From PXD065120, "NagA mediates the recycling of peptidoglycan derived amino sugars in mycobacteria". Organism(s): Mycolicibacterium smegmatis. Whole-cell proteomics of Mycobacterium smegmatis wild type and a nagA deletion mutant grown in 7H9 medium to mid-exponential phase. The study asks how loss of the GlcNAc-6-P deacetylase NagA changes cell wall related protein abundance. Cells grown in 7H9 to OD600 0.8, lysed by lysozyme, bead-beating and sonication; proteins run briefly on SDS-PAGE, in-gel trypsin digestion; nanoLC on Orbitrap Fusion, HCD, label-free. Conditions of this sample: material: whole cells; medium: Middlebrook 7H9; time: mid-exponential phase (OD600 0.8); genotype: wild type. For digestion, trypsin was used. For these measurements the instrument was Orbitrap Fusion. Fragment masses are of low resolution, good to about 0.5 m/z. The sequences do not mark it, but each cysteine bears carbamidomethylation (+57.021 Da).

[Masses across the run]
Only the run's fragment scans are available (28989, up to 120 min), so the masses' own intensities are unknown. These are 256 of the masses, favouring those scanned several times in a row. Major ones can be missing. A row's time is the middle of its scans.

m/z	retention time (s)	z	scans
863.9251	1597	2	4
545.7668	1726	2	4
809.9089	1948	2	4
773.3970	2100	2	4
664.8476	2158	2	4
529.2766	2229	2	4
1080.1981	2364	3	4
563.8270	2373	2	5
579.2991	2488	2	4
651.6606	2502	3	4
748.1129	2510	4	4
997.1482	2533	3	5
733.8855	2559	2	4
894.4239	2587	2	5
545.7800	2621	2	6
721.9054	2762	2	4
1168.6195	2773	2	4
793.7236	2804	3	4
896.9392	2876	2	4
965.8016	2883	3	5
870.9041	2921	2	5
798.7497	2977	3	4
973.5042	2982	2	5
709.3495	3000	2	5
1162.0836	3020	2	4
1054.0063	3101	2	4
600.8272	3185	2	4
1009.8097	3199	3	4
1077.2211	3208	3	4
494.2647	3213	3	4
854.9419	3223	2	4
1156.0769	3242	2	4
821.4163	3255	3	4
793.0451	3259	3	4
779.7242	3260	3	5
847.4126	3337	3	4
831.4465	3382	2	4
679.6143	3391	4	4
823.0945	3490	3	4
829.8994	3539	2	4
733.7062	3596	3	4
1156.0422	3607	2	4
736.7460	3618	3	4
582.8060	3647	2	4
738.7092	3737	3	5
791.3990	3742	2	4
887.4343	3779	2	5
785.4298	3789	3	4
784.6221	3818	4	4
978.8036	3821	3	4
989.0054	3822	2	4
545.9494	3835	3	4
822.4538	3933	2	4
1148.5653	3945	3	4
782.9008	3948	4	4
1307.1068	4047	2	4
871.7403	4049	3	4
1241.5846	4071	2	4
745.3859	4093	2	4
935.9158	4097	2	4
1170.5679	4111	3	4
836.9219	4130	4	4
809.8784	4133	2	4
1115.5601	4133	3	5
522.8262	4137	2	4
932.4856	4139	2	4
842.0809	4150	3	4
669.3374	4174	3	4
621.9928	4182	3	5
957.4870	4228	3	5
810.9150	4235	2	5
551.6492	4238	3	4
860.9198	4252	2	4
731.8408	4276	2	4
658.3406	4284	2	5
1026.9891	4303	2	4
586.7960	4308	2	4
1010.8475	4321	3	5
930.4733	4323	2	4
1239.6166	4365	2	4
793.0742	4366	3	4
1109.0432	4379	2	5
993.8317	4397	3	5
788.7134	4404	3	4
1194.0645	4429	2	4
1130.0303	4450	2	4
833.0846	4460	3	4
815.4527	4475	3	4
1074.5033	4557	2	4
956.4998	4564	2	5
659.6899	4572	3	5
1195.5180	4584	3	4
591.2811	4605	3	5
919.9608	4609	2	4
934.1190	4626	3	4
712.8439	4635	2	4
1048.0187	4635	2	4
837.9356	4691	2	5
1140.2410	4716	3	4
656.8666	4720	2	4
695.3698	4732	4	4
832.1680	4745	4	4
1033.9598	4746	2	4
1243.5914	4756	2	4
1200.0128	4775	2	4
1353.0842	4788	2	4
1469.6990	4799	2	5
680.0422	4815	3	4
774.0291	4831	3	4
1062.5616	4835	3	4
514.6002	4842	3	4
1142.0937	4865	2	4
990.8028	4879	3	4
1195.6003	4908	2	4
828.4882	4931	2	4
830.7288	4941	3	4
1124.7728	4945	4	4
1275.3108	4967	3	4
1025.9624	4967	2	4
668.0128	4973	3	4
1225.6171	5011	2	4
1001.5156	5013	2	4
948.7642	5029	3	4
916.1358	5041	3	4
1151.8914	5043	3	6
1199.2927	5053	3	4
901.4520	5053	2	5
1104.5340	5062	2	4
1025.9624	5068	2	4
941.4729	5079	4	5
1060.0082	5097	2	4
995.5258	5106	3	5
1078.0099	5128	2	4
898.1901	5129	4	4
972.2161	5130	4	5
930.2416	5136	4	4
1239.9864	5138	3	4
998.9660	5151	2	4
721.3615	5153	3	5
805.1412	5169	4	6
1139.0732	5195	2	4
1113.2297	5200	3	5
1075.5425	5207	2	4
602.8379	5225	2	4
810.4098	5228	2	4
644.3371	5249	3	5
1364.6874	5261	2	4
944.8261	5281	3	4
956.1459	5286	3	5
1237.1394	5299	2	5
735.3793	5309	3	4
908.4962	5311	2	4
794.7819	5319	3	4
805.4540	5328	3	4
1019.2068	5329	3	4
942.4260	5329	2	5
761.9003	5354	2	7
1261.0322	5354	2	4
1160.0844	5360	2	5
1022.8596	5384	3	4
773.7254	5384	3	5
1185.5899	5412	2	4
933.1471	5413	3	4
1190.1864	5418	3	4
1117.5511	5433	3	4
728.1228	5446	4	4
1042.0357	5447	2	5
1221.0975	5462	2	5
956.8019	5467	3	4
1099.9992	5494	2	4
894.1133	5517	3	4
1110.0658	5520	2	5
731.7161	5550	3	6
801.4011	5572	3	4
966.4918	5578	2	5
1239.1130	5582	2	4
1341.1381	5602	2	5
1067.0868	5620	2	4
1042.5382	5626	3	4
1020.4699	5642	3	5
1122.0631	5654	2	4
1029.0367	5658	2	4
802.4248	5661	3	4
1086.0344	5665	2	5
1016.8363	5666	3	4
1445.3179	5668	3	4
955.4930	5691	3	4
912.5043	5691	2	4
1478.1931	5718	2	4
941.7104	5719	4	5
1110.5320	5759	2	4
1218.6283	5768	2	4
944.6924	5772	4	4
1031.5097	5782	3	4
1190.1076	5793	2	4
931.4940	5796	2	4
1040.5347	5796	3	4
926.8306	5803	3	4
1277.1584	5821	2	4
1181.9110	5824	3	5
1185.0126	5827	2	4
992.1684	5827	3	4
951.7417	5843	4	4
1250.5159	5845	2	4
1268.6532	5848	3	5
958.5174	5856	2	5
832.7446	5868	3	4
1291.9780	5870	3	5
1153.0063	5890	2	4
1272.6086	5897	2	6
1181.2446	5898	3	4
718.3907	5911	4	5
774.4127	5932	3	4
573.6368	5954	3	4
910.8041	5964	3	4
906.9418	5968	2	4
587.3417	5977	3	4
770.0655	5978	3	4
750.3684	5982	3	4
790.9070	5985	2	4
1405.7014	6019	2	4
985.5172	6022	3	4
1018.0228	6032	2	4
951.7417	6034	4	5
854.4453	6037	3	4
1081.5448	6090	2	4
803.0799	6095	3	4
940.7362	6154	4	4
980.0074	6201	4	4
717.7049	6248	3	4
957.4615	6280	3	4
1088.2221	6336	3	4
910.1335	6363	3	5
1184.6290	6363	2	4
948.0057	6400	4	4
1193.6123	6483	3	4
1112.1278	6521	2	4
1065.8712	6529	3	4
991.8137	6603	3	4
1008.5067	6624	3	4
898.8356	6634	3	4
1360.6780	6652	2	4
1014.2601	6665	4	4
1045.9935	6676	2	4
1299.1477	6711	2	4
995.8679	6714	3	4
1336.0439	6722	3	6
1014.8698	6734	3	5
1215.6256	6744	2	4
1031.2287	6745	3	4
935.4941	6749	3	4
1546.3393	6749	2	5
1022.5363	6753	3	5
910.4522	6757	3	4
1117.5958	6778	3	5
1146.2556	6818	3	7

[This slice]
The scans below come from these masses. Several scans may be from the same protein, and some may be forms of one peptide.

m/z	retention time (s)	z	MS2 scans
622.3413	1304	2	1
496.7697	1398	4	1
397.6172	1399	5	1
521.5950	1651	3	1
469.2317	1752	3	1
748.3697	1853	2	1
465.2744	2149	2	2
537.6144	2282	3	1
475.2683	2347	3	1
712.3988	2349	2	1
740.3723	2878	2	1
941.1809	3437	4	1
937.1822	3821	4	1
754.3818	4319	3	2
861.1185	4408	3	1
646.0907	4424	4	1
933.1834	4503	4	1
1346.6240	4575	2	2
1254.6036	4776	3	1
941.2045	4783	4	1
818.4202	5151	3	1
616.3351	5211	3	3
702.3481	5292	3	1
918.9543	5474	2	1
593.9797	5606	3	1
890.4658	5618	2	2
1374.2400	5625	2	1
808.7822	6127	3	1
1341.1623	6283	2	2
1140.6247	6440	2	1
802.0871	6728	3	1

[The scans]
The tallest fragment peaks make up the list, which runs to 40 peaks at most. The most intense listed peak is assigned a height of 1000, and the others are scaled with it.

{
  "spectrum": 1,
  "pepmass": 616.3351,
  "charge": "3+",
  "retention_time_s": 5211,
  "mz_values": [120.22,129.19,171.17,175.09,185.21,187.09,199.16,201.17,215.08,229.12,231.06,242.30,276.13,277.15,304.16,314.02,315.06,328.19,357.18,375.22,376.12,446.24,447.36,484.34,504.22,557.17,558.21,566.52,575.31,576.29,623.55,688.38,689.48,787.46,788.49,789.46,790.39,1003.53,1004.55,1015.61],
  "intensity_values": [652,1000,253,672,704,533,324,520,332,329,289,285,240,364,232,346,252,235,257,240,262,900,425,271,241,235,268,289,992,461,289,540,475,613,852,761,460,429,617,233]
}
Fragment ions: 120.22 imm(F); 129.19 b2; 175.09 y1; 276.13 b3; 304.16 y2; 357.18 y3-H2O; 375.22 y3; 446.24 y4; 504.22 b5; 566.52 y10 2+; 575.31 y5; 576.29 y5 isotope; 688.38 y6; 789.46 y7; 790.39 y7 isotope; 1003.53 y9
Best match: AGFEVVLKDVTLEAAER
Conf.: 0.99
Source protein: 3-hydroxyacyl-CoA dehydrogenase (MSMEG_5720, A0R465)

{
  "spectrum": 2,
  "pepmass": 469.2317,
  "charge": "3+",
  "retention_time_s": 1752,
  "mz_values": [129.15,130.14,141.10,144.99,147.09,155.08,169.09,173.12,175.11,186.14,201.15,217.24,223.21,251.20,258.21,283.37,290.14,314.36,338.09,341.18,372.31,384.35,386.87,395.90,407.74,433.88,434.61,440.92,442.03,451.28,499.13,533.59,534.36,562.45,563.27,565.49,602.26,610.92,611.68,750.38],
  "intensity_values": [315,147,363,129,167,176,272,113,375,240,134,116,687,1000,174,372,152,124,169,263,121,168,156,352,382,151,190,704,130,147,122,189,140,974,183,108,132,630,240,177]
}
Fragment ions: 169.09 b2-NH3; 175.11 y1; 186.14 b2; 283.37 b3 or y4 2+; 384.35 y6 2+; 407.74 y11 3+; 440.92 y7 2+; 562.45 y10 2+; 565.49 y4; 610.92 y11 2+
Best match: ANPGADISDAYRR
Conf.: 0.99
Source protein: Dephospho-CoA kinase (coaE, A4ZHS9)

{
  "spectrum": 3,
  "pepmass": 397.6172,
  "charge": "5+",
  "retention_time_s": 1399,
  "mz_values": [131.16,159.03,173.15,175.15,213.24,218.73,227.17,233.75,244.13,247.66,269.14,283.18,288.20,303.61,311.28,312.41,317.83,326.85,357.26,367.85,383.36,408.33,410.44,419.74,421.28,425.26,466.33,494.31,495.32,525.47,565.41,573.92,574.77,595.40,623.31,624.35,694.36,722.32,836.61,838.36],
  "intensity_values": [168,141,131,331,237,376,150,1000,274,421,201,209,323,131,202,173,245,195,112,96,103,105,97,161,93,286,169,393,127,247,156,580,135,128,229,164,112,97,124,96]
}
Fragment ions: 175.15 y1; 213.24 y3 2+; 227.17 b2-NH3; 244.13 b2; 247.66 b4 2+; 283.18 b5 2+; 288.20 y2; 326.85 b6 2+; 357.26 b3; 419.74 b8 2+; 425.26 y3; 466.33 a4; 494.31 b4; 495.32 b4 isotope; 525.47 y9 2+; 565.41 b5; 573.92 y10 2+; 623.31 b12 2+; 836.61 y7; 838.36 b8
Best match: SRLHASADPGRPTNVHLR
Conf.: 0.99
Source protein: Dephospho-CoA kinase (coaE, A4ZHS9)

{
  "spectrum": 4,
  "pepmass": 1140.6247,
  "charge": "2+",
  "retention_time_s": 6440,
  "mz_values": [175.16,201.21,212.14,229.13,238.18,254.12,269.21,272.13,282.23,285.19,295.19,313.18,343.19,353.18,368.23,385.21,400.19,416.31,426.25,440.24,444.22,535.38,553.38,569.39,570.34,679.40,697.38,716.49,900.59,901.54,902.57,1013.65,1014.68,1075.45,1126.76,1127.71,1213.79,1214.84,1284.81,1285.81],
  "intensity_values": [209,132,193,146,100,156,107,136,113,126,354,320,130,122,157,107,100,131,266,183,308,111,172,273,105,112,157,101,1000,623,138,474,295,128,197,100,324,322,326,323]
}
Fragment ions: 175.16 y1; 201.21 a2; 212.14 b2-NH3; 229.13 b2; 343.19 b4; 416.31 a5; 426.25 b5-H2O; 444.22 b5; 569.39 y5; 570.34 y5 isotope; 697.38 b8-H2O; 716.49 y6; 900.59 y8; 901.54 y8 isotope; 1013.65 y9; 1014.68 y9 isotope; 1075.45 y22 2+; 1126.76 y10; 1127.71 y10 isotope; 1213.79 y11; 1284.81 y12; 1285.81 y12 isotope
Best match: MPGGTPSSPALASILPSFPALLR
Conf.: 0.99
Source protein: 3-hydroxyacyl-CoA dehydrogenase (MSMEG_5720, A0R465)

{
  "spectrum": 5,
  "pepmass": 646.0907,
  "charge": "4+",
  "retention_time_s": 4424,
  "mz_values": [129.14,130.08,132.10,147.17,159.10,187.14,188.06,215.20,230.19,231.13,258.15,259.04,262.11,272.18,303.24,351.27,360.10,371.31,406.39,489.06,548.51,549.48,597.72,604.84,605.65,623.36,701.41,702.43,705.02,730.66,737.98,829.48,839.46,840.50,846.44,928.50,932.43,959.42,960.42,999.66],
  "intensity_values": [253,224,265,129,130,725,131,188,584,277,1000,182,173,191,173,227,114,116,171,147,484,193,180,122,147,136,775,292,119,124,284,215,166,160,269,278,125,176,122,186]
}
Fragment ions: 129.14 y1-H2O; 147.17 y1; 159.10 imm(W); 230.19 a2; 258.15 b2; 303.24 y2; 351.27 y5 2+; 371.31 b3; 701.41 y5; 702.43 y5 isotope; 737.98 y19 3+; 829.48 y6; 928.50 y7; 999.66 y8
Best match: AWITEELKANPETVAVQPWDRK
Conf.: 0.90
Source protein: 3-hydroxyacyl-CoA dehydrogenase (MSMEG_5720, A0R465)

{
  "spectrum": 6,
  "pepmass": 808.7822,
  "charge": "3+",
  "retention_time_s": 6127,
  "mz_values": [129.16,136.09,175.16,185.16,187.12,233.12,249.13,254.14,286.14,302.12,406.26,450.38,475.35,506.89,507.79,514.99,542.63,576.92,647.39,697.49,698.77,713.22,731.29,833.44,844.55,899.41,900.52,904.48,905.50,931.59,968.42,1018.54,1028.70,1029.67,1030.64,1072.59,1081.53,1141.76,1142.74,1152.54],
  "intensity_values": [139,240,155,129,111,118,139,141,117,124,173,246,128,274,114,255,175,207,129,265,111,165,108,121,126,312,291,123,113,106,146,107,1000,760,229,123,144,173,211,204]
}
Fragment ions: 129.16 y1-H2O; 286.14 y2-NH3; 302.12 b3; 514.99 y9 2+; 542.63 b12 2+; 576.92 b13-H2O 2+; 697.49 y6; 698.77 b15 2+ or y13-NH3 2+; 713.22 b8-H2O; 731.29 b8; 844.55 y7; 899.41 b10; 931.59 y8; 1028.70 y9; 1029.67 y9 isotope; 1141.76 y10; 1152.54 b13-H2O
Best match: M[Oxidation]PGGTPSSPALASILPSFPALLRK
Conf.: 0.90
Source protein: 3-hydroxyacyl-CoA dehydrogenase (MSMEG_5720, A0R465)

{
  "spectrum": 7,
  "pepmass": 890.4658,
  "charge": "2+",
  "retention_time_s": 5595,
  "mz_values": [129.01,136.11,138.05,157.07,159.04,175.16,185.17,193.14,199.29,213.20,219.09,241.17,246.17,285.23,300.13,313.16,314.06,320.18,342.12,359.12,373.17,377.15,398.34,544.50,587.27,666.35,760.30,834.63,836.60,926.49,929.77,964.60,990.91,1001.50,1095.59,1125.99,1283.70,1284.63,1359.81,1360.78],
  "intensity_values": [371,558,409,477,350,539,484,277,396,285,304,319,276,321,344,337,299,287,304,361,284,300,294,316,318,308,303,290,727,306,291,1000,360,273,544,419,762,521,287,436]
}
Fragment ions: 129.01 a2; 136.11 imm(Y); 157.07 b2; 175.16 y1; 246.17 y2; 398.34 a5; 666.35 y6; 836.60 y8; 926.49 b11-H2O; 964.60 y10; 1001.50 b12; 1095.59 y11; 1283.70 y13; 1284.63 y13 isotope
Best match: VGVLGAGMMGAGIAYVSAR
Conf.: 0.99
Source protein: 3-hydroxyacyl-CoA dehydrogenase (MSMEG_5720, A0R465)

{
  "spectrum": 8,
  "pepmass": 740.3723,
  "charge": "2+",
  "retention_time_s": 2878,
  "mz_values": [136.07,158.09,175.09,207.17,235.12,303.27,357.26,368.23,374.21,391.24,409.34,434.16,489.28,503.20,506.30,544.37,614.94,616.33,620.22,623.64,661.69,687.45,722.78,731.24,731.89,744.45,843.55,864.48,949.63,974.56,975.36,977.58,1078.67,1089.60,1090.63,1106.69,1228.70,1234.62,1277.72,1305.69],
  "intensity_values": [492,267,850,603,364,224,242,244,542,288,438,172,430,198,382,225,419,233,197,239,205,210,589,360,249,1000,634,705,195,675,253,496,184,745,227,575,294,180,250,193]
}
Fragment ions: 136.07 imm(Y); 158.09 y1-NH3; 175.09 y1; 207.17 a2; 235.12 b2; 357.26 y3-NH3; 374.21 y3 or b3-NH3; 391.24 b3; 489.28 b4-NH3 or b9 2+; 503.20 y4; 506.30 b4; 616.33 y5; 620.22 b5-NH3; 623.64 y11 2+; 687.45 y6; 731.24 prec-H2O 2+; 744.45 y7; 843.55 y8; 864.48 b8; 974.56 y9; 977.58 b9; 1089.60 y10; 1090.63 y10 isotope; 1106.69 b10; 1228.70 y11-NH3; 1234.62 b11; 1277.72 a12; 1305.69 b12
Best match: AYRDMVGALEQAR
Conf.: 0.99
Source protein: aldehyde dehydrogenase (NAD(+)) (pcd, I7G4T8)

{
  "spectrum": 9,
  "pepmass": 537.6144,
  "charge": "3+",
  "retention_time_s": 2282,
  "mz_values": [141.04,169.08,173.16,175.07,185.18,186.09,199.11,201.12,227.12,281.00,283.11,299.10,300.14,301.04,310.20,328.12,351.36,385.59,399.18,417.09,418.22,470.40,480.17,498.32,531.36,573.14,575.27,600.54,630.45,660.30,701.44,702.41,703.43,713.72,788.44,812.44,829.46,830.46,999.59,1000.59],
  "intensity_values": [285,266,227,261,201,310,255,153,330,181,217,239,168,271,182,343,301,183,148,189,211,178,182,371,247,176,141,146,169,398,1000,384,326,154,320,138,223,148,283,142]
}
Against scan 5, this peptide measures about 970.51 Da lighter. Recurring here: scan 5's y5, y5 2+, y6 and y8.
Fragment ions: 169.08 b2-NH3; 186.09 b2; 283.11 b3; 310.20 y7 3+; 351.36 y5 2+; 418.22 y3; 600.54 y10 2+; 701.44 y5; 702.41 y5 isotope; 713.72 y12 2+; 812.44 y6-NH3; 829.46 y6; 830.46 y6 isotope; 999.59 y8; 1000.59 y8 isotope
Best match: ANPETVAVQPWDRK
Conf.: 0.99
Source protein: 3-hydroxyacyl-CoA dehydrogenase (MSMEG_5720, A0R465)

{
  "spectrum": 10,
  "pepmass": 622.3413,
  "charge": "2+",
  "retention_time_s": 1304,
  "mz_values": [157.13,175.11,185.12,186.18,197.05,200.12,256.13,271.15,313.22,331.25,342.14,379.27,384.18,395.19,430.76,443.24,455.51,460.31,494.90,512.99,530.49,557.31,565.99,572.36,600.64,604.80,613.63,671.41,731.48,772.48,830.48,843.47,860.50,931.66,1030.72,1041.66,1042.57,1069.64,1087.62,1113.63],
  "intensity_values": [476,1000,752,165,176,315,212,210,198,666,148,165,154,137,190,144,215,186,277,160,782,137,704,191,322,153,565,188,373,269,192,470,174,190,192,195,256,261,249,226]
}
Fragment ions: 157.13 a2 or y1-H2O; 175.11 y1; 185.12 b2; 256.13 b3; 313.22 y2-H2O; 331.25 y2; 384.18 b4; 395.19 y6 2+; 430.76 y7 2+; 443.24 y3-NH3; 460.31 y3; 494.90 y8 2+; 530.49 y9 2+; 565.99 y10 2+; 572.36 y4-NH3; 613.63 prec-H2O 2+; 671.41 y5-NH3; 772.48 y6-NH3; 843.47 y7-NH3; 860.50 y7; 1042.57 y9-NH3; 1069.64 b10; 1113.63 y10-NH3
Best match: IAAQATVEERR
Conf.: 0.99
Source protein: Dephospho-CoA kinase (coaE, A4ZHS9)

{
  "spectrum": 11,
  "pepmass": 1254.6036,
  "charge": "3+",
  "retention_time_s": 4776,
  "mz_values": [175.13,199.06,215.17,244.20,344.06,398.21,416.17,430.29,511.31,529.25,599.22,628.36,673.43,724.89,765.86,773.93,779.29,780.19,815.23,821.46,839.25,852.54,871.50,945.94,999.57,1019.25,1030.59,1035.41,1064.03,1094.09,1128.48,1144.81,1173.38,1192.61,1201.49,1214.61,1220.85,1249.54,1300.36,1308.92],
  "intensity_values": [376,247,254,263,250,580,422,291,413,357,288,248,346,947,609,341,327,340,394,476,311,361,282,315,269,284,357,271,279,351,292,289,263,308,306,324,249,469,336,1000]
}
Fragment ions: 416.17 b4; 430.29 y3-NH3; 529.25 b5; 779.29 b14 2+; 821.46 y6; 1192.61 y10; 1201.49 b10; 1249.54 y11
Best match: AENTIKWDKDADGIVTLTLDDPTGSANVMNEHYK
Conf.: 0.90
Source protein: 3-hydroxyacyl-CoA dehydrogenase (MSMEG_5720, A0R465)

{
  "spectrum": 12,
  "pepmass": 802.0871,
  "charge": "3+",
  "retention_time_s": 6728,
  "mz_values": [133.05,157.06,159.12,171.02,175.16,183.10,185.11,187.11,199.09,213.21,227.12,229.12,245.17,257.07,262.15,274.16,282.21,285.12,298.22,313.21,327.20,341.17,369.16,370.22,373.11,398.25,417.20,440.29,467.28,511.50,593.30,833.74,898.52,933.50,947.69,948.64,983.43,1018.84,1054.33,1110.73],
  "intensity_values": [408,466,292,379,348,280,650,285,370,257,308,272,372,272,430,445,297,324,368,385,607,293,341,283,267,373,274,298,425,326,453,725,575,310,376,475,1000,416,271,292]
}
Fragment ions: 157.06 a2 or y1-H2O; 175.16 y1; 185.11 b2; 262.15 y2; 298.22 b3; 341.17 a4; 369.16 b4; 373.11 y3-H2O; 417.20 y7 2+; 440.29 b5; 467.28 y8 2+; 833.74 y15 2+; 933.50 y8; 947.69 y17 2+; 983.43 y18 2+; 1018.84 y19 2+; 1054.33 y20 2+; 1110.73 y21 2+
Best match: AILAAAVEGAQVDFDTATRIESR
Conf.: 0.90
Source protein: 3-hydroxyacyl-CoA dehydrogenase (MSMEG_5720, A0R465)

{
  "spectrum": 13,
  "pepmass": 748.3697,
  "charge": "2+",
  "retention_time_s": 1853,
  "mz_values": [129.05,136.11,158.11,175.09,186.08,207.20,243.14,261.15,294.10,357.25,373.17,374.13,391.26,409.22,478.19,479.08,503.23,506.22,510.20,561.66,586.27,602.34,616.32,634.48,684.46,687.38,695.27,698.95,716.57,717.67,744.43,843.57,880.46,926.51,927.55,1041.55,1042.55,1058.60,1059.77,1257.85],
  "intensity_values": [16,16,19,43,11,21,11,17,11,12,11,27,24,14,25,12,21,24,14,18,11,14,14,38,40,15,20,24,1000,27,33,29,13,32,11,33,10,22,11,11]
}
Against scan 8, the neutral mass is about 15.99 Da heavier. The peaks in common include that scan's b3, b4, y1, y4, y5, y7 and y8.
Fragment ions: 136.11 imm(Y); 175.09 y1; 207.20 a2; 373.17 b3-H2O; 391.26 b3; 478.19 a4; 503.23 y4; 506.22 b4; 616.32 y5; 744.43 y7; 843.57 y8
Best match: AYRDM[Oxidation]VGALEQAR
Conf.: 0.90
Source protein: aldehyde dehydrogenase (NAD(+)) (pcd, I7G4T8)

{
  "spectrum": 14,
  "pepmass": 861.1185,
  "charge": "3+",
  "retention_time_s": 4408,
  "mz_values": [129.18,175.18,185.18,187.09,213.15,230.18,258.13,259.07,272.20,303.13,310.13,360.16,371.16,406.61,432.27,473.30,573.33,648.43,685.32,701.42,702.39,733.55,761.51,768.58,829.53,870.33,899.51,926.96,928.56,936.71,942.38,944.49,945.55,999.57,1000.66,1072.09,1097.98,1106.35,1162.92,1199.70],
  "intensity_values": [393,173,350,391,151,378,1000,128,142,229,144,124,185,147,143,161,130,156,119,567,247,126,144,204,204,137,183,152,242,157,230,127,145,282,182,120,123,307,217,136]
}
Same neutral mass as scan 5, at another charge and at about the same time. Shared peaks include that scan's b2, b3, y5, y6, y7 and y8.
Fragment ions: 129.18 y1-H2O; 230.18 a2; 258.13 b2; 303.13 y2 or y4 2+; 371.16 b3; 573.33 a5; 701.42 y5; 733.55 b13-H2O 2+; 761.51 y13-H2O 2+; 829.53 y6; 870.33 y15 2+; 926.96 y16 2+; 928.56 y7; 999.57 y8; 1000.66 y8 isotope; 1106.35 y19 2+; 1162.92 y20 2+; 1199.70 y10
Best match: AWITEELKANPETVAVQPWDRK
Conf.: 0.90
Source protein: 3-hydroxyacyl-CoA dehydrogenase (MSMEG_5720, A0R465)

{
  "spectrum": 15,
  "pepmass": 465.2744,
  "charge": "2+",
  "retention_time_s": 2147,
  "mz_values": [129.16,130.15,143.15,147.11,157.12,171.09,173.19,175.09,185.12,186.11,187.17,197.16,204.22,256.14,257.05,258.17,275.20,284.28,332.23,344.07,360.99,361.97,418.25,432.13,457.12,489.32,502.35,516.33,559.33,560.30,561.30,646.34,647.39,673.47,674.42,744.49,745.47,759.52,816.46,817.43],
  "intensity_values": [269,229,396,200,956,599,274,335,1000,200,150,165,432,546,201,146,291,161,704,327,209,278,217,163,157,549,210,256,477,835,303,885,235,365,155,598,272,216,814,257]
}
Fragment ions: 129.16 y1-H2O; 143.15 a2; 147.11 y1; 171.09 b2; 204.22 y2; 256.14 a3; 275.20 y3; 284.28 b3; 332.23 y4; 502.35 y6; 559.33 y7; 646.34 y8; 647.39 y8 isotope; 759.52 y9; 816.46 y10; 817.43 y10 isotope
Best match: IGLSGGIGAGK
Conf.: 0.99
Source protein: Dephospho-CoA kinase (coaE, A4ZHS9)

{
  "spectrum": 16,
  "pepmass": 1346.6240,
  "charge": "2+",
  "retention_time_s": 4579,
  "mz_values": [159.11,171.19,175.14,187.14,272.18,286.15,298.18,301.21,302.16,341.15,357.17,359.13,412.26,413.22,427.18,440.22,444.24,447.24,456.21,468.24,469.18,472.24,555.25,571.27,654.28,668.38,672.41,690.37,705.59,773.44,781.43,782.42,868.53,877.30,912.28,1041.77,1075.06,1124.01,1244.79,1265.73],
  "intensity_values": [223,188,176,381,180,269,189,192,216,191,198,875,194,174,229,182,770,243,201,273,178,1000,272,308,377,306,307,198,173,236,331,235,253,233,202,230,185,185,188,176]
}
Fragment ions: 159.11 a2; 187.14 b2; 302.16 b3; 341.15 b4-H2O; 359.13 b4; 444.24 a5; 447.24 y3; 472.24 b5; 571.27 b6; 654.28 b7-H2O; 672.41 b7; 690.37 y5; 868.53 b9-H2O; 1244.79 y23-H2O 2+; 1265.73 y11
Best match: DADGIVTLTLDDPTGSANVM[Oxidation]NEHYK
Conf.: 0.90
Source protein: 3-hydroxyacyl-CoA dehydrogenase (MSMEG_5720, A0R465)

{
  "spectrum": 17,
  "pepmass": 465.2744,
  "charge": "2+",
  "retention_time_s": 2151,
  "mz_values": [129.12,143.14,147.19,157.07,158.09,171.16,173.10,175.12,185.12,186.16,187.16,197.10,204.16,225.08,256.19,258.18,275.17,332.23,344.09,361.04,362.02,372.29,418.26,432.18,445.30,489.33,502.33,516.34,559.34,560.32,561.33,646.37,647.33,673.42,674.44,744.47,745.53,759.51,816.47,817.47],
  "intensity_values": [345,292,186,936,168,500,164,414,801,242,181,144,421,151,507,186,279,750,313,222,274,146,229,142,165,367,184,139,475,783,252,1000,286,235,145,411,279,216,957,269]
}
The same precursor as scan 15 and at about the same time. Recurring here: scan 15's y2, y3, y4, y6, y7, y8, y9 and y10.
Fragment ions: 129.12 y1-H2O; 143.14 a2; 147.19 y1; 171.16 b2; 204.16 y2; 256.19 a3; 258.18 y3-NH3; 275.17 y3; 332.23 y4; 445.30 y5; 502.33 y6; 559.34 y7; 646.37 y8; 647.33 y8 isotope; 759.51 y9; 816.47 y10; 817.47 y10 isotope
Best match: IGLSGGIGAGK
Conf.: 0.99
Source protein: Dephospho-CoA kinase (coaE, A4ZHS9)

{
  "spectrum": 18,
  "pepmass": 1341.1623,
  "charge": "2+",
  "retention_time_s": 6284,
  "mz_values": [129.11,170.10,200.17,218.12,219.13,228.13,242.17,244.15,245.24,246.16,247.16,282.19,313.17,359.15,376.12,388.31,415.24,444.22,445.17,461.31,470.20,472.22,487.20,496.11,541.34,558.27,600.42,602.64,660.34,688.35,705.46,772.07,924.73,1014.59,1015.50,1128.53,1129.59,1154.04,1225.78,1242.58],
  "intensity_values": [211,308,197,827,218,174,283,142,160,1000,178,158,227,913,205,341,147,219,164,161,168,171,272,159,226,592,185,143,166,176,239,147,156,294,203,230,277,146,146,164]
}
Fragment ions: 129.11 y1-H2O; 200.17 y2-H2O; 218.12 y2 or a2; 228.13 b2-H2O; 246.16 b2; 313.17 y3-H2O; 359.15 b3; 388.31 y4; 470.20 b4-NH3; 487.20 b4; 541.34 b5-NH3; 558.27 b5; 600.42 y6; 688.35 b6-NH3; 705.46 b6; 1014.59 y11; 1015.50 y11 isotope; 1128.53 y12
Best match: NMIQAFFLDMQTINGGGSRPDGIAK
Conf.: 0.90
Source protein: 3-hydroxyacyl-CoA dehydrogenase (MSMEG_5720, A0R465)

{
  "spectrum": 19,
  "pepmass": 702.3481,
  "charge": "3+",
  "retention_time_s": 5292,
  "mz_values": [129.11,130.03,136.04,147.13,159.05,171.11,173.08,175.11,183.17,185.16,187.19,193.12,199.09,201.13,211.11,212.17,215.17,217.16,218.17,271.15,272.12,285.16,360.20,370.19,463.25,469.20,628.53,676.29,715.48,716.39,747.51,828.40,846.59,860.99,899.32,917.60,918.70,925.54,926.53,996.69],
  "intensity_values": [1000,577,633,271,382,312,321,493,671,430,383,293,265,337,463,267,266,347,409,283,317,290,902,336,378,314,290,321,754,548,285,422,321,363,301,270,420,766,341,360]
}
Fragment ions: 136.04 imm(Y); 173.08 b2; 360.20 y3; 715.48 y7; 747.51 b7-NH3; 828.40 y8; 925.54 y9; 926.53 y9 isotope
Best match: ATNTVNYSSELPLAQGVHFG
Conf.: 0.90
Source protein: aldehyde dehydrogenase (NAD(+)) (pcd, I7G4T8)

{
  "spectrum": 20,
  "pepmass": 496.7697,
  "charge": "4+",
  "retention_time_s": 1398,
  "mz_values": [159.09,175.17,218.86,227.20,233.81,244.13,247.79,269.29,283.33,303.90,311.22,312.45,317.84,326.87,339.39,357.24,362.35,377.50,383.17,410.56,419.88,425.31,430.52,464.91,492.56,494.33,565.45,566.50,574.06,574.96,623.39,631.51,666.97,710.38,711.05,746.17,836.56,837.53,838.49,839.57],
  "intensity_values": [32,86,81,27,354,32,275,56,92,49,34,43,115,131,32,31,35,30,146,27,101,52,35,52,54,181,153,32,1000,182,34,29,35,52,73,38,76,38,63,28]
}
Same neutral mass as scan 3, at another charge and at about the same time. Shared peaks include that scan's b6 2+, b8, b8 2+, b12 2+, y1, y3, y7 and y10 2+.
Fragment ions: 175.17 y1; 227.20 b2-NH3; 244.13 b2; 247.79 b4 2+; 283.33 b5 2+; 317.84 b6-H2O 2+; 326.87 b6 2+; 357.24 b3; 362.35 b7 2+; 383.17 y10 3+; 419.88 b8 2+; 425.31 y3; 494.33 b4; 565.45 b5; 566.50 b5 isotope; 574.06 y10 2+; 623.39 b12 2+; 631.51 y11 2+; 666.97 y12 2+; 710.38 y13 2+; 746.17 y14 2+; 836.56 y7; 837.53 y7 isotope; 838.49 b8; 839.57 b8 isotope
Best match: SRLHASADPGRPTNVHLR
Conf.: 0.99
Source protein: Dephospho-CoA kinase (coaE, A4ZHS9)

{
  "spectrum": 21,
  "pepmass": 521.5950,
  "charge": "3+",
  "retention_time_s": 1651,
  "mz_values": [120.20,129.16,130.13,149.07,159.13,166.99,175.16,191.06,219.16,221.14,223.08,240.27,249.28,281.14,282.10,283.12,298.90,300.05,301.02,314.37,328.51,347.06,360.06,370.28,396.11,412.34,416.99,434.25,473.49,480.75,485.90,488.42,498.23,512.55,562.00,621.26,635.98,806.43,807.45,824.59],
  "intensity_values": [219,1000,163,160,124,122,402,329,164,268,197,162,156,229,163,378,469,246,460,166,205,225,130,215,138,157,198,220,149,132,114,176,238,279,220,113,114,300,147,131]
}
Fragment ions: 120.20 imm(F); 129.16 y1-H2O; 221.14 y3 2+; 370.28 y6 2+; 498.23 y4; 562.00 b11 2+; 806.43 b8-H2O; 807.45 b8-H2O isotope; 824.59 b8
Best match: KTFFAGGDLKGM[Oxidation]M[Oxidation]K
Conf.: 0.60
Source protein: 3-hydroxyacyl-CoA dehydrogenase (MSMEG_5720, A0R465), if the peptide is right

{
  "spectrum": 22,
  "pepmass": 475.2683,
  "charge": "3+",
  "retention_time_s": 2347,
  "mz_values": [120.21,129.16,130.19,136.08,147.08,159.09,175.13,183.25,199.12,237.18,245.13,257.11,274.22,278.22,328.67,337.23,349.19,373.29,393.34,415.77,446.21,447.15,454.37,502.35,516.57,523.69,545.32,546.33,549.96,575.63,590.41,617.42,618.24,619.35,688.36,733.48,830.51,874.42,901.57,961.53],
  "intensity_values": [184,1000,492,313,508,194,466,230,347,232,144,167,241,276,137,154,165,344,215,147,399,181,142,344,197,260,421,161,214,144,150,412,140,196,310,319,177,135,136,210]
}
Fragment ions: 175.13 y1; 199.12 a2; 257.11 y2-NH3; 274.22 y2; 373.29 y3; 502.35 y4; 549.96 y10 2+; 590.41 y11-H2O 2+; 617.42 y5; 618.24 y5 isotope; 619.35 b6-H2O; 688.36 y6; 874.42 y8; 961.53 y9
Best match: LIVHSSVADEVVR
Conf.: 0.99
Source protein: aldehyde dehydrogenase (NAD(+)) (pcd, I7G4T8)

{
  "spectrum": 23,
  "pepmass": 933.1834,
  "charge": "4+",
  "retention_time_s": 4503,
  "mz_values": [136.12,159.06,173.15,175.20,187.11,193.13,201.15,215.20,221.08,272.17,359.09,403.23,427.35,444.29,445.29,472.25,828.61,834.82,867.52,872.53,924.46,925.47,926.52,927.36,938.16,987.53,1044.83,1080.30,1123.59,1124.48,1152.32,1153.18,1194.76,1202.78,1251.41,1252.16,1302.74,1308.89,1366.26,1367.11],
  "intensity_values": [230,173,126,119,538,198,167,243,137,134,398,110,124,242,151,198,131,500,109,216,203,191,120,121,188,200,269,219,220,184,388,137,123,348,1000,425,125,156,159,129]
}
Compared with scan 16, the neutral mass is about 1037.47 Da heavier. Recurring here: that scan's b2, b4 and b5.
Fragment ions: 136.12 imm(Y); 159.06 a2; 175.20 y1; 187.11 b2; 359.09 b4; 403.23 y3; 472.25 b5; 834.82 y22 3+; 872.53 y14 2+; 938.16 y15 2+; 987.53 y16 2+; 1044.83 y17 2+; 1080.30 y18 2+; 1123.59 y19 2+; 1152.32 y20 2+; 1202.78 y21 2+; 1251.41 y22 2+; 1308.89 y23 2+; 1366.26 y24 2+
Best match: DADGIVTLTLDDPTGSANVMNEHYKESMHNAVER
Conf.: 0.90
Source protein: 3-hydroxyacyl-CoA dehydrogenase (MSMEG_5720, A0R465)

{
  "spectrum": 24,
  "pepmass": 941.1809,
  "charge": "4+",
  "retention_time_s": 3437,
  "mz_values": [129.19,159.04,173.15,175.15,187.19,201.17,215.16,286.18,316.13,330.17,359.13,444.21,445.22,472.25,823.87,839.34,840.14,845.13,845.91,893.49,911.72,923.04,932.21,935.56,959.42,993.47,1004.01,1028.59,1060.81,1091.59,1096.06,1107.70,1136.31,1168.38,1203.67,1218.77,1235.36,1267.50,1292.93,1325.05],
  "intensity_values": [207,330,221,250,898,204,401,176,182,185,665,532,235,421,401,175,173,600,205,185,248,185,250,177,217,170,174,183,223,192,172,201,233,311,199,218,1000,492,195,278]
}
Compared with scan 23, this peptide measures about 31.99 Da heavier. The peaks in common include that scan's b2, b4, b5 and y1. Shifted by that mass, divided by the ion's charge: that scan's y17 2+ to 1060.81, y18 2+ to 1096.06, y20 2+ to 1168.38, y21 2+ to 1218.77, y22 2+ to 1267.50.
Fragment ions: 159.04 a2; 175.15 y1; 187.19 b2; 286.18 y2-H2O or b6 2+; 359.13 b4; 444.21 a5 or b9 2+; 472.25 b5; 823.87 y13 2+; 845.13 y22 3+; 959.42 y8; 1060.81 y17 2+; 1096.06 y18 2+; 1168.38 y20 2+; 1218.77 y21 2+; 1267.50 y22 2+; 1325.05 y23 2+
Best match: DADGIVTLTLDDPTGSANVM[Oxidation]NEHYKESM[Oxidation]HNAVER
Conf.: 0.90
Source protein: 3-hydroxyacyl-CoA dehydrogenase (MSMEG_5720, A0R465)

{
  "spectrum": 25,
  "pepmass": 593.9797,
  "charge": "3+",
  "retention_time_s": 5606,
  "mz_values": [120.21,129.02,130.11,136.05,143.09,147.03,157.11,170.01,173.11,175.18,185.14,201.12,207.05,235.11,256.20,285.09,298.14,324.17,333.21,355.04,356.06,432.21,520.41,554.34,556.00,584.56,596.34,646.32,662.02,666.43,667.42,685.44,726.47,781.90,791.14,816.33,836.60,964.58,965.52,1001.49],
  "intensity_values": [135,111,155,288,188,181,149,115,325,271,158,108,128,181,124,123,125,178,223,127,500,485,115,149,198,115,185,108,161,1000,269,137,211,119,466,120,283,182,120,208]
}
Same neutral mass as scan 7, at another charge and at about the same time. Shared peaks include that scan's b2, b12, y1, y6, y8 and y10.
Fragment ions: 136.05 imm(Y); 157.11 b2; 175.18 y1; 256.20 b3; 333.21 y3; 432.21 y4; 554.34 b7; 584.56 b14-H2O 2+; 666.43 y6; 685.44 b8; 816.33 b9; 836.60 y8; 964.58 y10; 965.52 y10 isotope; 1001.49 b12
Best match: VGVLGAGMMGAGIAYVSAR
Conf.: 0.99
Source protein: 3-hydroxyacyl-CoA dehydrogenase (MSMEG_5720, A0R465)

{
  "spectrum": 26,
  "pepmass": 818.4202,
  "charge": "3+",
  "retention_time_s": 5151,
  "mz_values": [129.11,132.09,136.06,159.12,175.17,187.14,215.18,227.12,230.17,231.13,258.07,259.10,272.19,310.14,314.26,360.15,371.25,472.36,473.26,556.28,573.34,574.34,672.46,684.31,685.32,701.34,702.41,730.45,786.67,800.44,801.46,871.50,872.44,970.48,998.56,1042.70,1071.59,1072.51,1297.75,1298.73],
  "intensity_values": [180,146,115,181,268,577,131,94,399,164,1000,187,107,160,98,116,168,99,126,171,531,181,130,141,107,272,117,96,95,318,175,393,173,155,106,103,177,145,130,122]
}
Compared with scan 14, this peptide measures about 128.09 Da lighter. The peaks in common include that scan's b2 and b3. Shifted by that mass: scan 14's y5 to 573.34 (y4 here), y6 to 701.34 (y5 here), y7 to 800.44 (y6 here), y8 to 871.50 (y7 here), y10 to 1071.59 (y9 here).
Fragment ions: 159.12 imm(W); 175.17 y1; 230.17 a2; 258.07 b2; 272.19 y2-H2O; 371.25 b3; 472.36 b4; 556.28 y4-NH3; 573.34 y4; 574.34 y4 isotope; 684.31 y5-NH3; 701.34 y5; 730.45 b6; 800.44 y6; 801.46 y6 isotope; 871.50 y7; 872.44 y7 isotope; 970.48 y8; 1071.59 y9; 1072.51 y9 isotope; 1297.75 y11; 1298.73 y11 isotope
Best match: AWITEELKANPETVAVQPWDR
Conf.: 0.99
Source protein: 3-hydroxyacyl-CoA dehydrogenase (MSMEG_5720, A0R465)

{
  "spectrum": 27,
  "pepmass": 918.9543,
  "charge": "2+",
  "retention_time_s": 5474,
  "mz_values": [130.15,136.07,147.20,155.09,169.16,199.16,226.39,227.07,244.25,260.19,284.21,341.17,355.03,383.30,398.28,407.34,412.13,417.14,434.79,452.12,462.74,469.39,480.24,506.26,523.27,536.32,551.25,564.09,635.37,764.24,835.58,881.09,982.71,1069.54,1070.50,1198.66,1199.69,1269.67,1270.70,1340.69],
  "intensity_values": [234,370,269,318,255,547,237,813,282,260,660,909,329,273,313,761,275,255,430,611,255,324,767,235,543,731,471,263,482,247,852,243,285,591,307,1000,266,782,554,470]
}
Fragment ions: 130.15 y1-NH3; 147.20 y1; 260.19 y2; 383.30 b4; 407.34 y3; 480.24 b5-NH3; 536.32 y4; 551.25 b6-NH3; 635.37 y5; 835.58 y7; 982.71 y8; 1069.54 y9; 1070.50 y9 isotope; 1198.66 y10; 1199.69 y10 isotope; 1269.67 y11; 1270.70 y11 isotope; 1340.69 y12
Best match: VGPENAAESFAEVEFIK
Conf.: 0.99
Source protein: 3-hydroxyacyl-CoA dehydrogenase (MSMEG_5720, A0R465)

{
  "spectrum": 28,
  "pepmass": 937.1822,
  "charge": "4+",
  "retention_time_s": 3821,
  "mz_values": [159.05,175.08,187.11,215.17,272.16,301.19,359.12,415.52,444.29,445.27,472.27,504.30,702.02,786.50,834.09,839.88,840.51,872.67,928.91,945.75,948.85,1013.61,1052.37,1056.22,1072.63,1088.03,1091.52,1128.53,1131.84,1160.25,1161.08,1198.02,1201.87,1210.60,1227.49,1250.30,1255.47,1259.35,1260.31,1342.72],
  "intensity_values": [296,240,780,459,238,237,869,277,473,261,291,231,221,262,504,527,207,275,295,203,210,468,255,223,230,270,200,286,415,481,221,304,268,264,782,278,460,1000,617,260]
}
Against scan 24, the neutral mass is about 15.99 Da lighter. The peaks in common include scan 24's b2, b4, b5 and y1. Shifted by that mass, divided by the ion's charge: that scan's y17 2+ to 1052.37, y18 2+ to 1088.03, y20 2+ to 1160.25, y21 2+ to 1210.60, y22 2+ to 1259.35.
Fragment ions: 159.05 a2; 175.08 y1; 187.11 b2; 359.12 b4; 472.27 b5; 702.02 y17 3+; 786.50 b16 2+; 839.88 y22 3+; 928.91 b19 2+; 1052.37 y17 2+; 1072.63 y9; 1088.03 y18 2+; 1091.52 b30 3+; 1131.84 y19 2+; 1160.25 y20 2+; 1210.60 y21 2+; 1250.30 y22-H2O 2+; 1259.35 y22 2+
Best match: DADGIVTLTLDDPTGSANVM[Oxidation]NEHYKESMHNAVER
Conf.: 0.85
Also possible: DADGIVTLTLDDPTGSANVMNEHYKESM[Oxidation]HNAVER (confidence 0.05)
Source protein: 3-hydroxyacyl-CoA dehydrogenase (MSMEG_5720, A0R465)

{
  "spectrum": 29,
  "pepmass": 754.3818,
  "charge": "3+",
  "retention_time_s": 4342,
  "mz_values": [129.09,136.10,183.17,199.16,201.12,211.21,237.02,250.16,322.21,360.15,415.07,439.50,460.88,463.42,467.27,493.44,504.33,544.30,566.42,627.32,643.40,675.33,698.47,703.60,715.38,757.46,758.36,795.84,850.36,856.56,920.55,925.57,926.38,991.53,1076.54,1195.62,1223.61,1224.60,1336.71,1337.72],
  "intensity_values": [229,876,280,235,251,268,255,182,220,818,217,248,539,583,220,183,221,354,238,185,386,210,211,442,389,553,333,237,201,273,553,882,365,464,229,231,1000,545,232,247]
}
Relative to scan 19, the neutral mass is about 156.10 Da heavier. Shared peaks include scan 19's y3, y7 and y9.
Fragment ions: 129.09 a1; 136.10 imm(Y); 211.21 b2-NH3; 322.21 b6 2+; 360.15 y3; 415.07 y8 2+; 460.88 b8 2+; 463.42 y9 2+; 504.33 b9 2+; 544.30 b5; 627.32 y6-NH3; 643.40 b6; 698.47 y7-NH3; 715.38 y7; 757.46 b7; 758.36 b7 isotope; 920.55 b8; 925.57 y9; 926.38 y9 isotope; 1076.54 b10-H2O; 1195.62 a11; 1223.61 b11; 1224.60 b11 isotope; 1336.71 b12
Best match: RATNTVNYSSELPLAQGVHFG
Conf.: 0.99
Source protein: aldehyde dehydrogenase (NAD(+)) (pcd, I7G4T8)

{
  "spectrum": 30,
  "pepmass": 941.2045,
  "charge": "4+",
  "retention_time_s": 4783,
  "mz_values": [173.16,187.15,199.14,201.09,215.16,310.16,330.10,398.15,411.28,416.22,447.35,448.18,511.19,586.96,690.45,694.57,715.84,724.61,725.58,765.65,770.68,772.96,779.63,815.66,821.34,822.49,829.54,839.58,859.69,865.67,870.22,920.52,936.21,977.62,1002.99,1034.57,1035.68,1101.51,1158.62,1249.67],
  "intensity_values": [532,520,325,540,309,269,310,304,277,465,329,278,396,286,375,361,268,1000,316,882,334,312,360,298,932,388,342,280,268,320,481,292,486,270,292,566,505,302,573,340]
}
The same neutral mass as scan 11, in a different charge state and at about the same time. Recurring here: that scan's b4, b14 2+, y6 and y11.
Fragment ions: 173.16 a2; 201.09 b2; 310.16 y2; 411.28 y6 2+; 416.22 b4; 447.35 y3; 690.45 y5; 694.57 b12 2+; 724.61 y13 2+; 779.63 b14 2+; 821.34 y6; 822.49 y6 isotope; 839.58 y15 2+; 920.52 y7; 936.21 b17 2+; 977.62 b18-H2O 2+; 1002.99 y18 2+; 1034.57 y8; 1249.67 y11
Best match: AENTIKWDKDADGIVTLTLDDPTGSANVMNEHYK
Conf.: 0.99
Source protein: 3-hydroxyacyl-CoA dehydrogenase (MSMEG_5720, A0R465)

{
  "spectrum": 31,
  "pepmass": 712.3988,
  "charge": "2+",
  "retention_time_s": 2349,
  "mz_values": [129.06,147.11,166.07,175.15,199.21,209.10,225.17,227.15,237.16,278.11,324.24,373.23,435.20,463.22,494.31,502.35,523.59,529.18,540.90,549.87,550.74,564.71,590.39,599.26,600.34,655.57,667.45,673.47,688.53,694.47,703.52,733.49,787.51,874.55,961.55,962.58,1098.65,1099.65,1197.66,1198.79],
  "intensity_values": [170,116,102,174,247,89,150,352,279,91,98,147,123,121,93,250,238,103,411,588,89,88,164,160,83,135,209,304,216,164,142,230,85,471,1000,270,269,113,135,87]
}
Same neutral mass as scan 22, in a different charge state and at about the same time. Recurring here: that scan's y1, y3, y4, y6, y8, y9 and y10 2+.
Fragment ions: 175.15 y1; 199.21 a2; 209.10 b2-H2O; 227.15 b2; 373.23 y3; 463.22 b4; 502.35 y4; 540.90 y10-H2O 2+; 549.87 y10 2+; 599.26 y5-H2O or y11 2+; 688.53 y6; 703.52 prec-H2O 2+; 787.51 y7; 874.55 y8; 961.55 y9; 962.58 y9 isotope; 1098.65 y10; 1099.65 y10 isotope; 1197.66 y11; 1198.79 y11 isotope
Best match: LIVHSSVADEVVR
Conf.: 0.99
Source protein: aldehyde dehydrogenase (NAD(+)) (pcd, I7G4T8)

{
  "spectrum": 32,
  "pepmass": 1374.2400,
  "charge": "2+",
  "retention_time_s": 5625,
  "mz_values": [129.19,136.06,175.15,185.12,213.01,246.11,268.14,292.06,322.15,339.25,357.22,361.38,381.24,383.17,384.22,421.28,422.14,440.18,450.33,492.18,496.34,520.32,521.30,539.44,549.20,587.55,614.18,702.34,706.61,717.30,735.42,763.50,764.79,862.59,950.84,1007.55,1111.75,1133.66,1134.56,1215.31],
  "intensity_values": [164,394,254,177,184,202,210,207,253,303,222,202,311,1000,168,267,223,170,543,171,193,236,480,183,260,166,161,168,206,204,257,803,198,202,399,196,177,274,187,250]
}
Fragment ions: 136.06 imm(Y); 175.15 y1; 246.11 y2; 268.14 b3-H2O; 339.25 b4-H2O; 357.22 b4; 383.17 y3; 384.22 y3 isotope; 496.34 y4; 520.32 b5; 706.61 y6; 717.30 b7-H2O; 735.42 b7; 763.50 y7; 862.59 y8; 950.84 y19 2+; 1007.55 y20 2+; 1133.66 y11; 1134.56 y11 isotope
Best match: VVSAYQSLPIGDPSAEGTLVGPLIHAR
Conf.: 0.90
Source protein: aldehyde dehydrogenase (NAD(+)) (pcd, I7G4T8)

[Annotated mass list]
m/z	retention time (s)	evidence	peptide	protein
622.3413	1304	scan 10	IAAQATVEERR	coaE
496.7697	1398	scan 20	SRLHASADPGRPTNVHLR	coaE
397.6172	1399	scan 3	SRLHASADPGRPTNVHLR	coaE
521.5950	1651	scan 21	KTFFAGGDLKGM[Oxidation]M[Oxidation]K (uncertain)	3-hydroxyacyl-CoA dehydrogenase (A0R465), if the peptide is right
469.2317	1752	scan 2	ANPGADISDAYRR	coaE
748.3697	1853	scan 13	AYRDM[Oxidation]VGALEQAR	pcd
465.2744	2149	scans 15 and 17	IGLSGGIGAGK	coaE
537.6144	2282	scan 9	ANPETVAVQPWDRK	3-hydroxyacyl-CoA dehydrogenase (A0R465)
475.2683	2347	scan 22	LIVHSSVADEVVR	pcd
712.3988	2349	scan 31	LIVHSSVADEVVR	pcd
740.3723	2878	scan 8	AYRDMVGALEQAR	pcd
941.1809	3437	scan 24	DADGIVTLTLDDPTGSANVM[Oxidation]NEHYKESM[Oxidation]HNAVER	3-hydroxyacyl-CoA dehydrogenase (A0R465)
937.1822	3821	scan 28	DADGIVTLTLDDPTGSANVM[Oxidation]NEHYKESMHNAVER (site uncertain)	3-hydroxyacyl-CoA dehydrogenase (A0R465)
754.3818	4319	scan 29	RATNTVNYSSELPLAQGVHFG	pcd
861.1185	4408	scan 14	AWITEELKANPETVAVQPWDRK	3-hydroxyacyl-CoA dehydrogenase (A0R465)
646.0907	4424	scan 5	AWITEELKANPETVAVQPWDRK	3-hydroxyacyl-CoA dehydrogenase (A0R465)
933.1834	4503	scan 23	DADGIVTLTLDDPTGSANVMNEHYKESMHNAVER	3-hydroxyacyl-CoA dehydrogenase (A0R465)
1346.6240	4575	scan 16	DADGIVTLTLDDPTGSANVM[Oxidation]NEHYK	3-hydroxyacyl-CoA dehydrogenase (A0R465)
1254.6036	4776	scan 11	AENTIKWDKDADGIVTLTLDDPTGSANVMNEHYK	3-hydroxyacyl-CoA dehydrogenase (A0R465)
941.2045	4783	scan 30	AENTIKWDKDADGIVTLTLDDPTGSANVMNEHYK	3-hydroxyacyl-CoA dehydrogenase (A0R465)
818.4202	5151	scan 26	AWITEELKANPETVAVQPWDR	3-hydroxyacyl-CoA dehydrogenase (A0R465)
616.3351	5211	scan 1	AGFEVVLKDVTLEAAER	3-hydroxyacyl-CoA dehydrogenase (A0R465)
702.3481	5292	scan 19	ATNTVNYSSELPLAQGVHFG	pcd
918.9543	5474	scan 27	VGPENAAESFAEVEFIK	3-hydroxyacyl-CoA dehydrogenase (A0R465)
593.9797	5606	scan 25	VGVLGAGMMGAGIAYVSAR	3-hydroxyacyl-CoA dehydrogenase (A0R465)
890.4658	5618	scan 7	VGVLGAGMMGAGIAYVSAR	3-hydroxyacyl-CoA dehydrogenase (A0R465)
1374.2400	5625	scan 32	VVSAYQSLPIGDPSAEGTLVGPLIHAR	pcd
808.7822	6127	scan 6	M[Oxidation]PGGTPSSPALASILPSFPALLRK	3-hydroxyacyl-CoA dehydrogenase (A0R465)
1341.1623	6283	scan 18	NMIQAFFLDMQTINGGGSRPDGIAK	3-hydroxyacyl-CoA dehydrogenase (A0R465)
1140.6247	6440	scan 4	MPGGTPSSPALASILPSFPALLR	3-hydroxyacyl-CoA dehydrogenase (A0R465)
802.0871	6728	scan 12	AILAAAVEGAQVDFDTATRIESR	3-hydroxyacyl-CoA dehydrogenase (A0R465)

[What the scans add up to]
- Scans 1, 4, 5, 6, 7, 9, 11, 12, 14, 16, 18, 23, 24, 25, 26, 27, 28 and 30: 13 peptides of 3-hydroxyacyl-CoA dehydrogenase (MSMEG_5720, A0R465). These scans cover residues 2-44, 76-92, 203-224, 228-251, 263-285, 298-322 and 328-363 of its 720 residues. Scan 21 may belong here too.
- Scans 2, 3, 10, 15, 17 and 20: 4 peptides of Dephospho-CoA kinase (coaE, A4ZHS9). These scans cover residues 4-14, 156-166, 315-332 and 351-363 of its 375 residues.
- Scans 8, 13, 19, 22, 29, 31 and 32: 5 peptides of aldehyde dehydrogenase (NAD(+)) (pcd, I7G4T8). These scans cover residues 322-334, 336-375 and 507-527 of its 527 residues.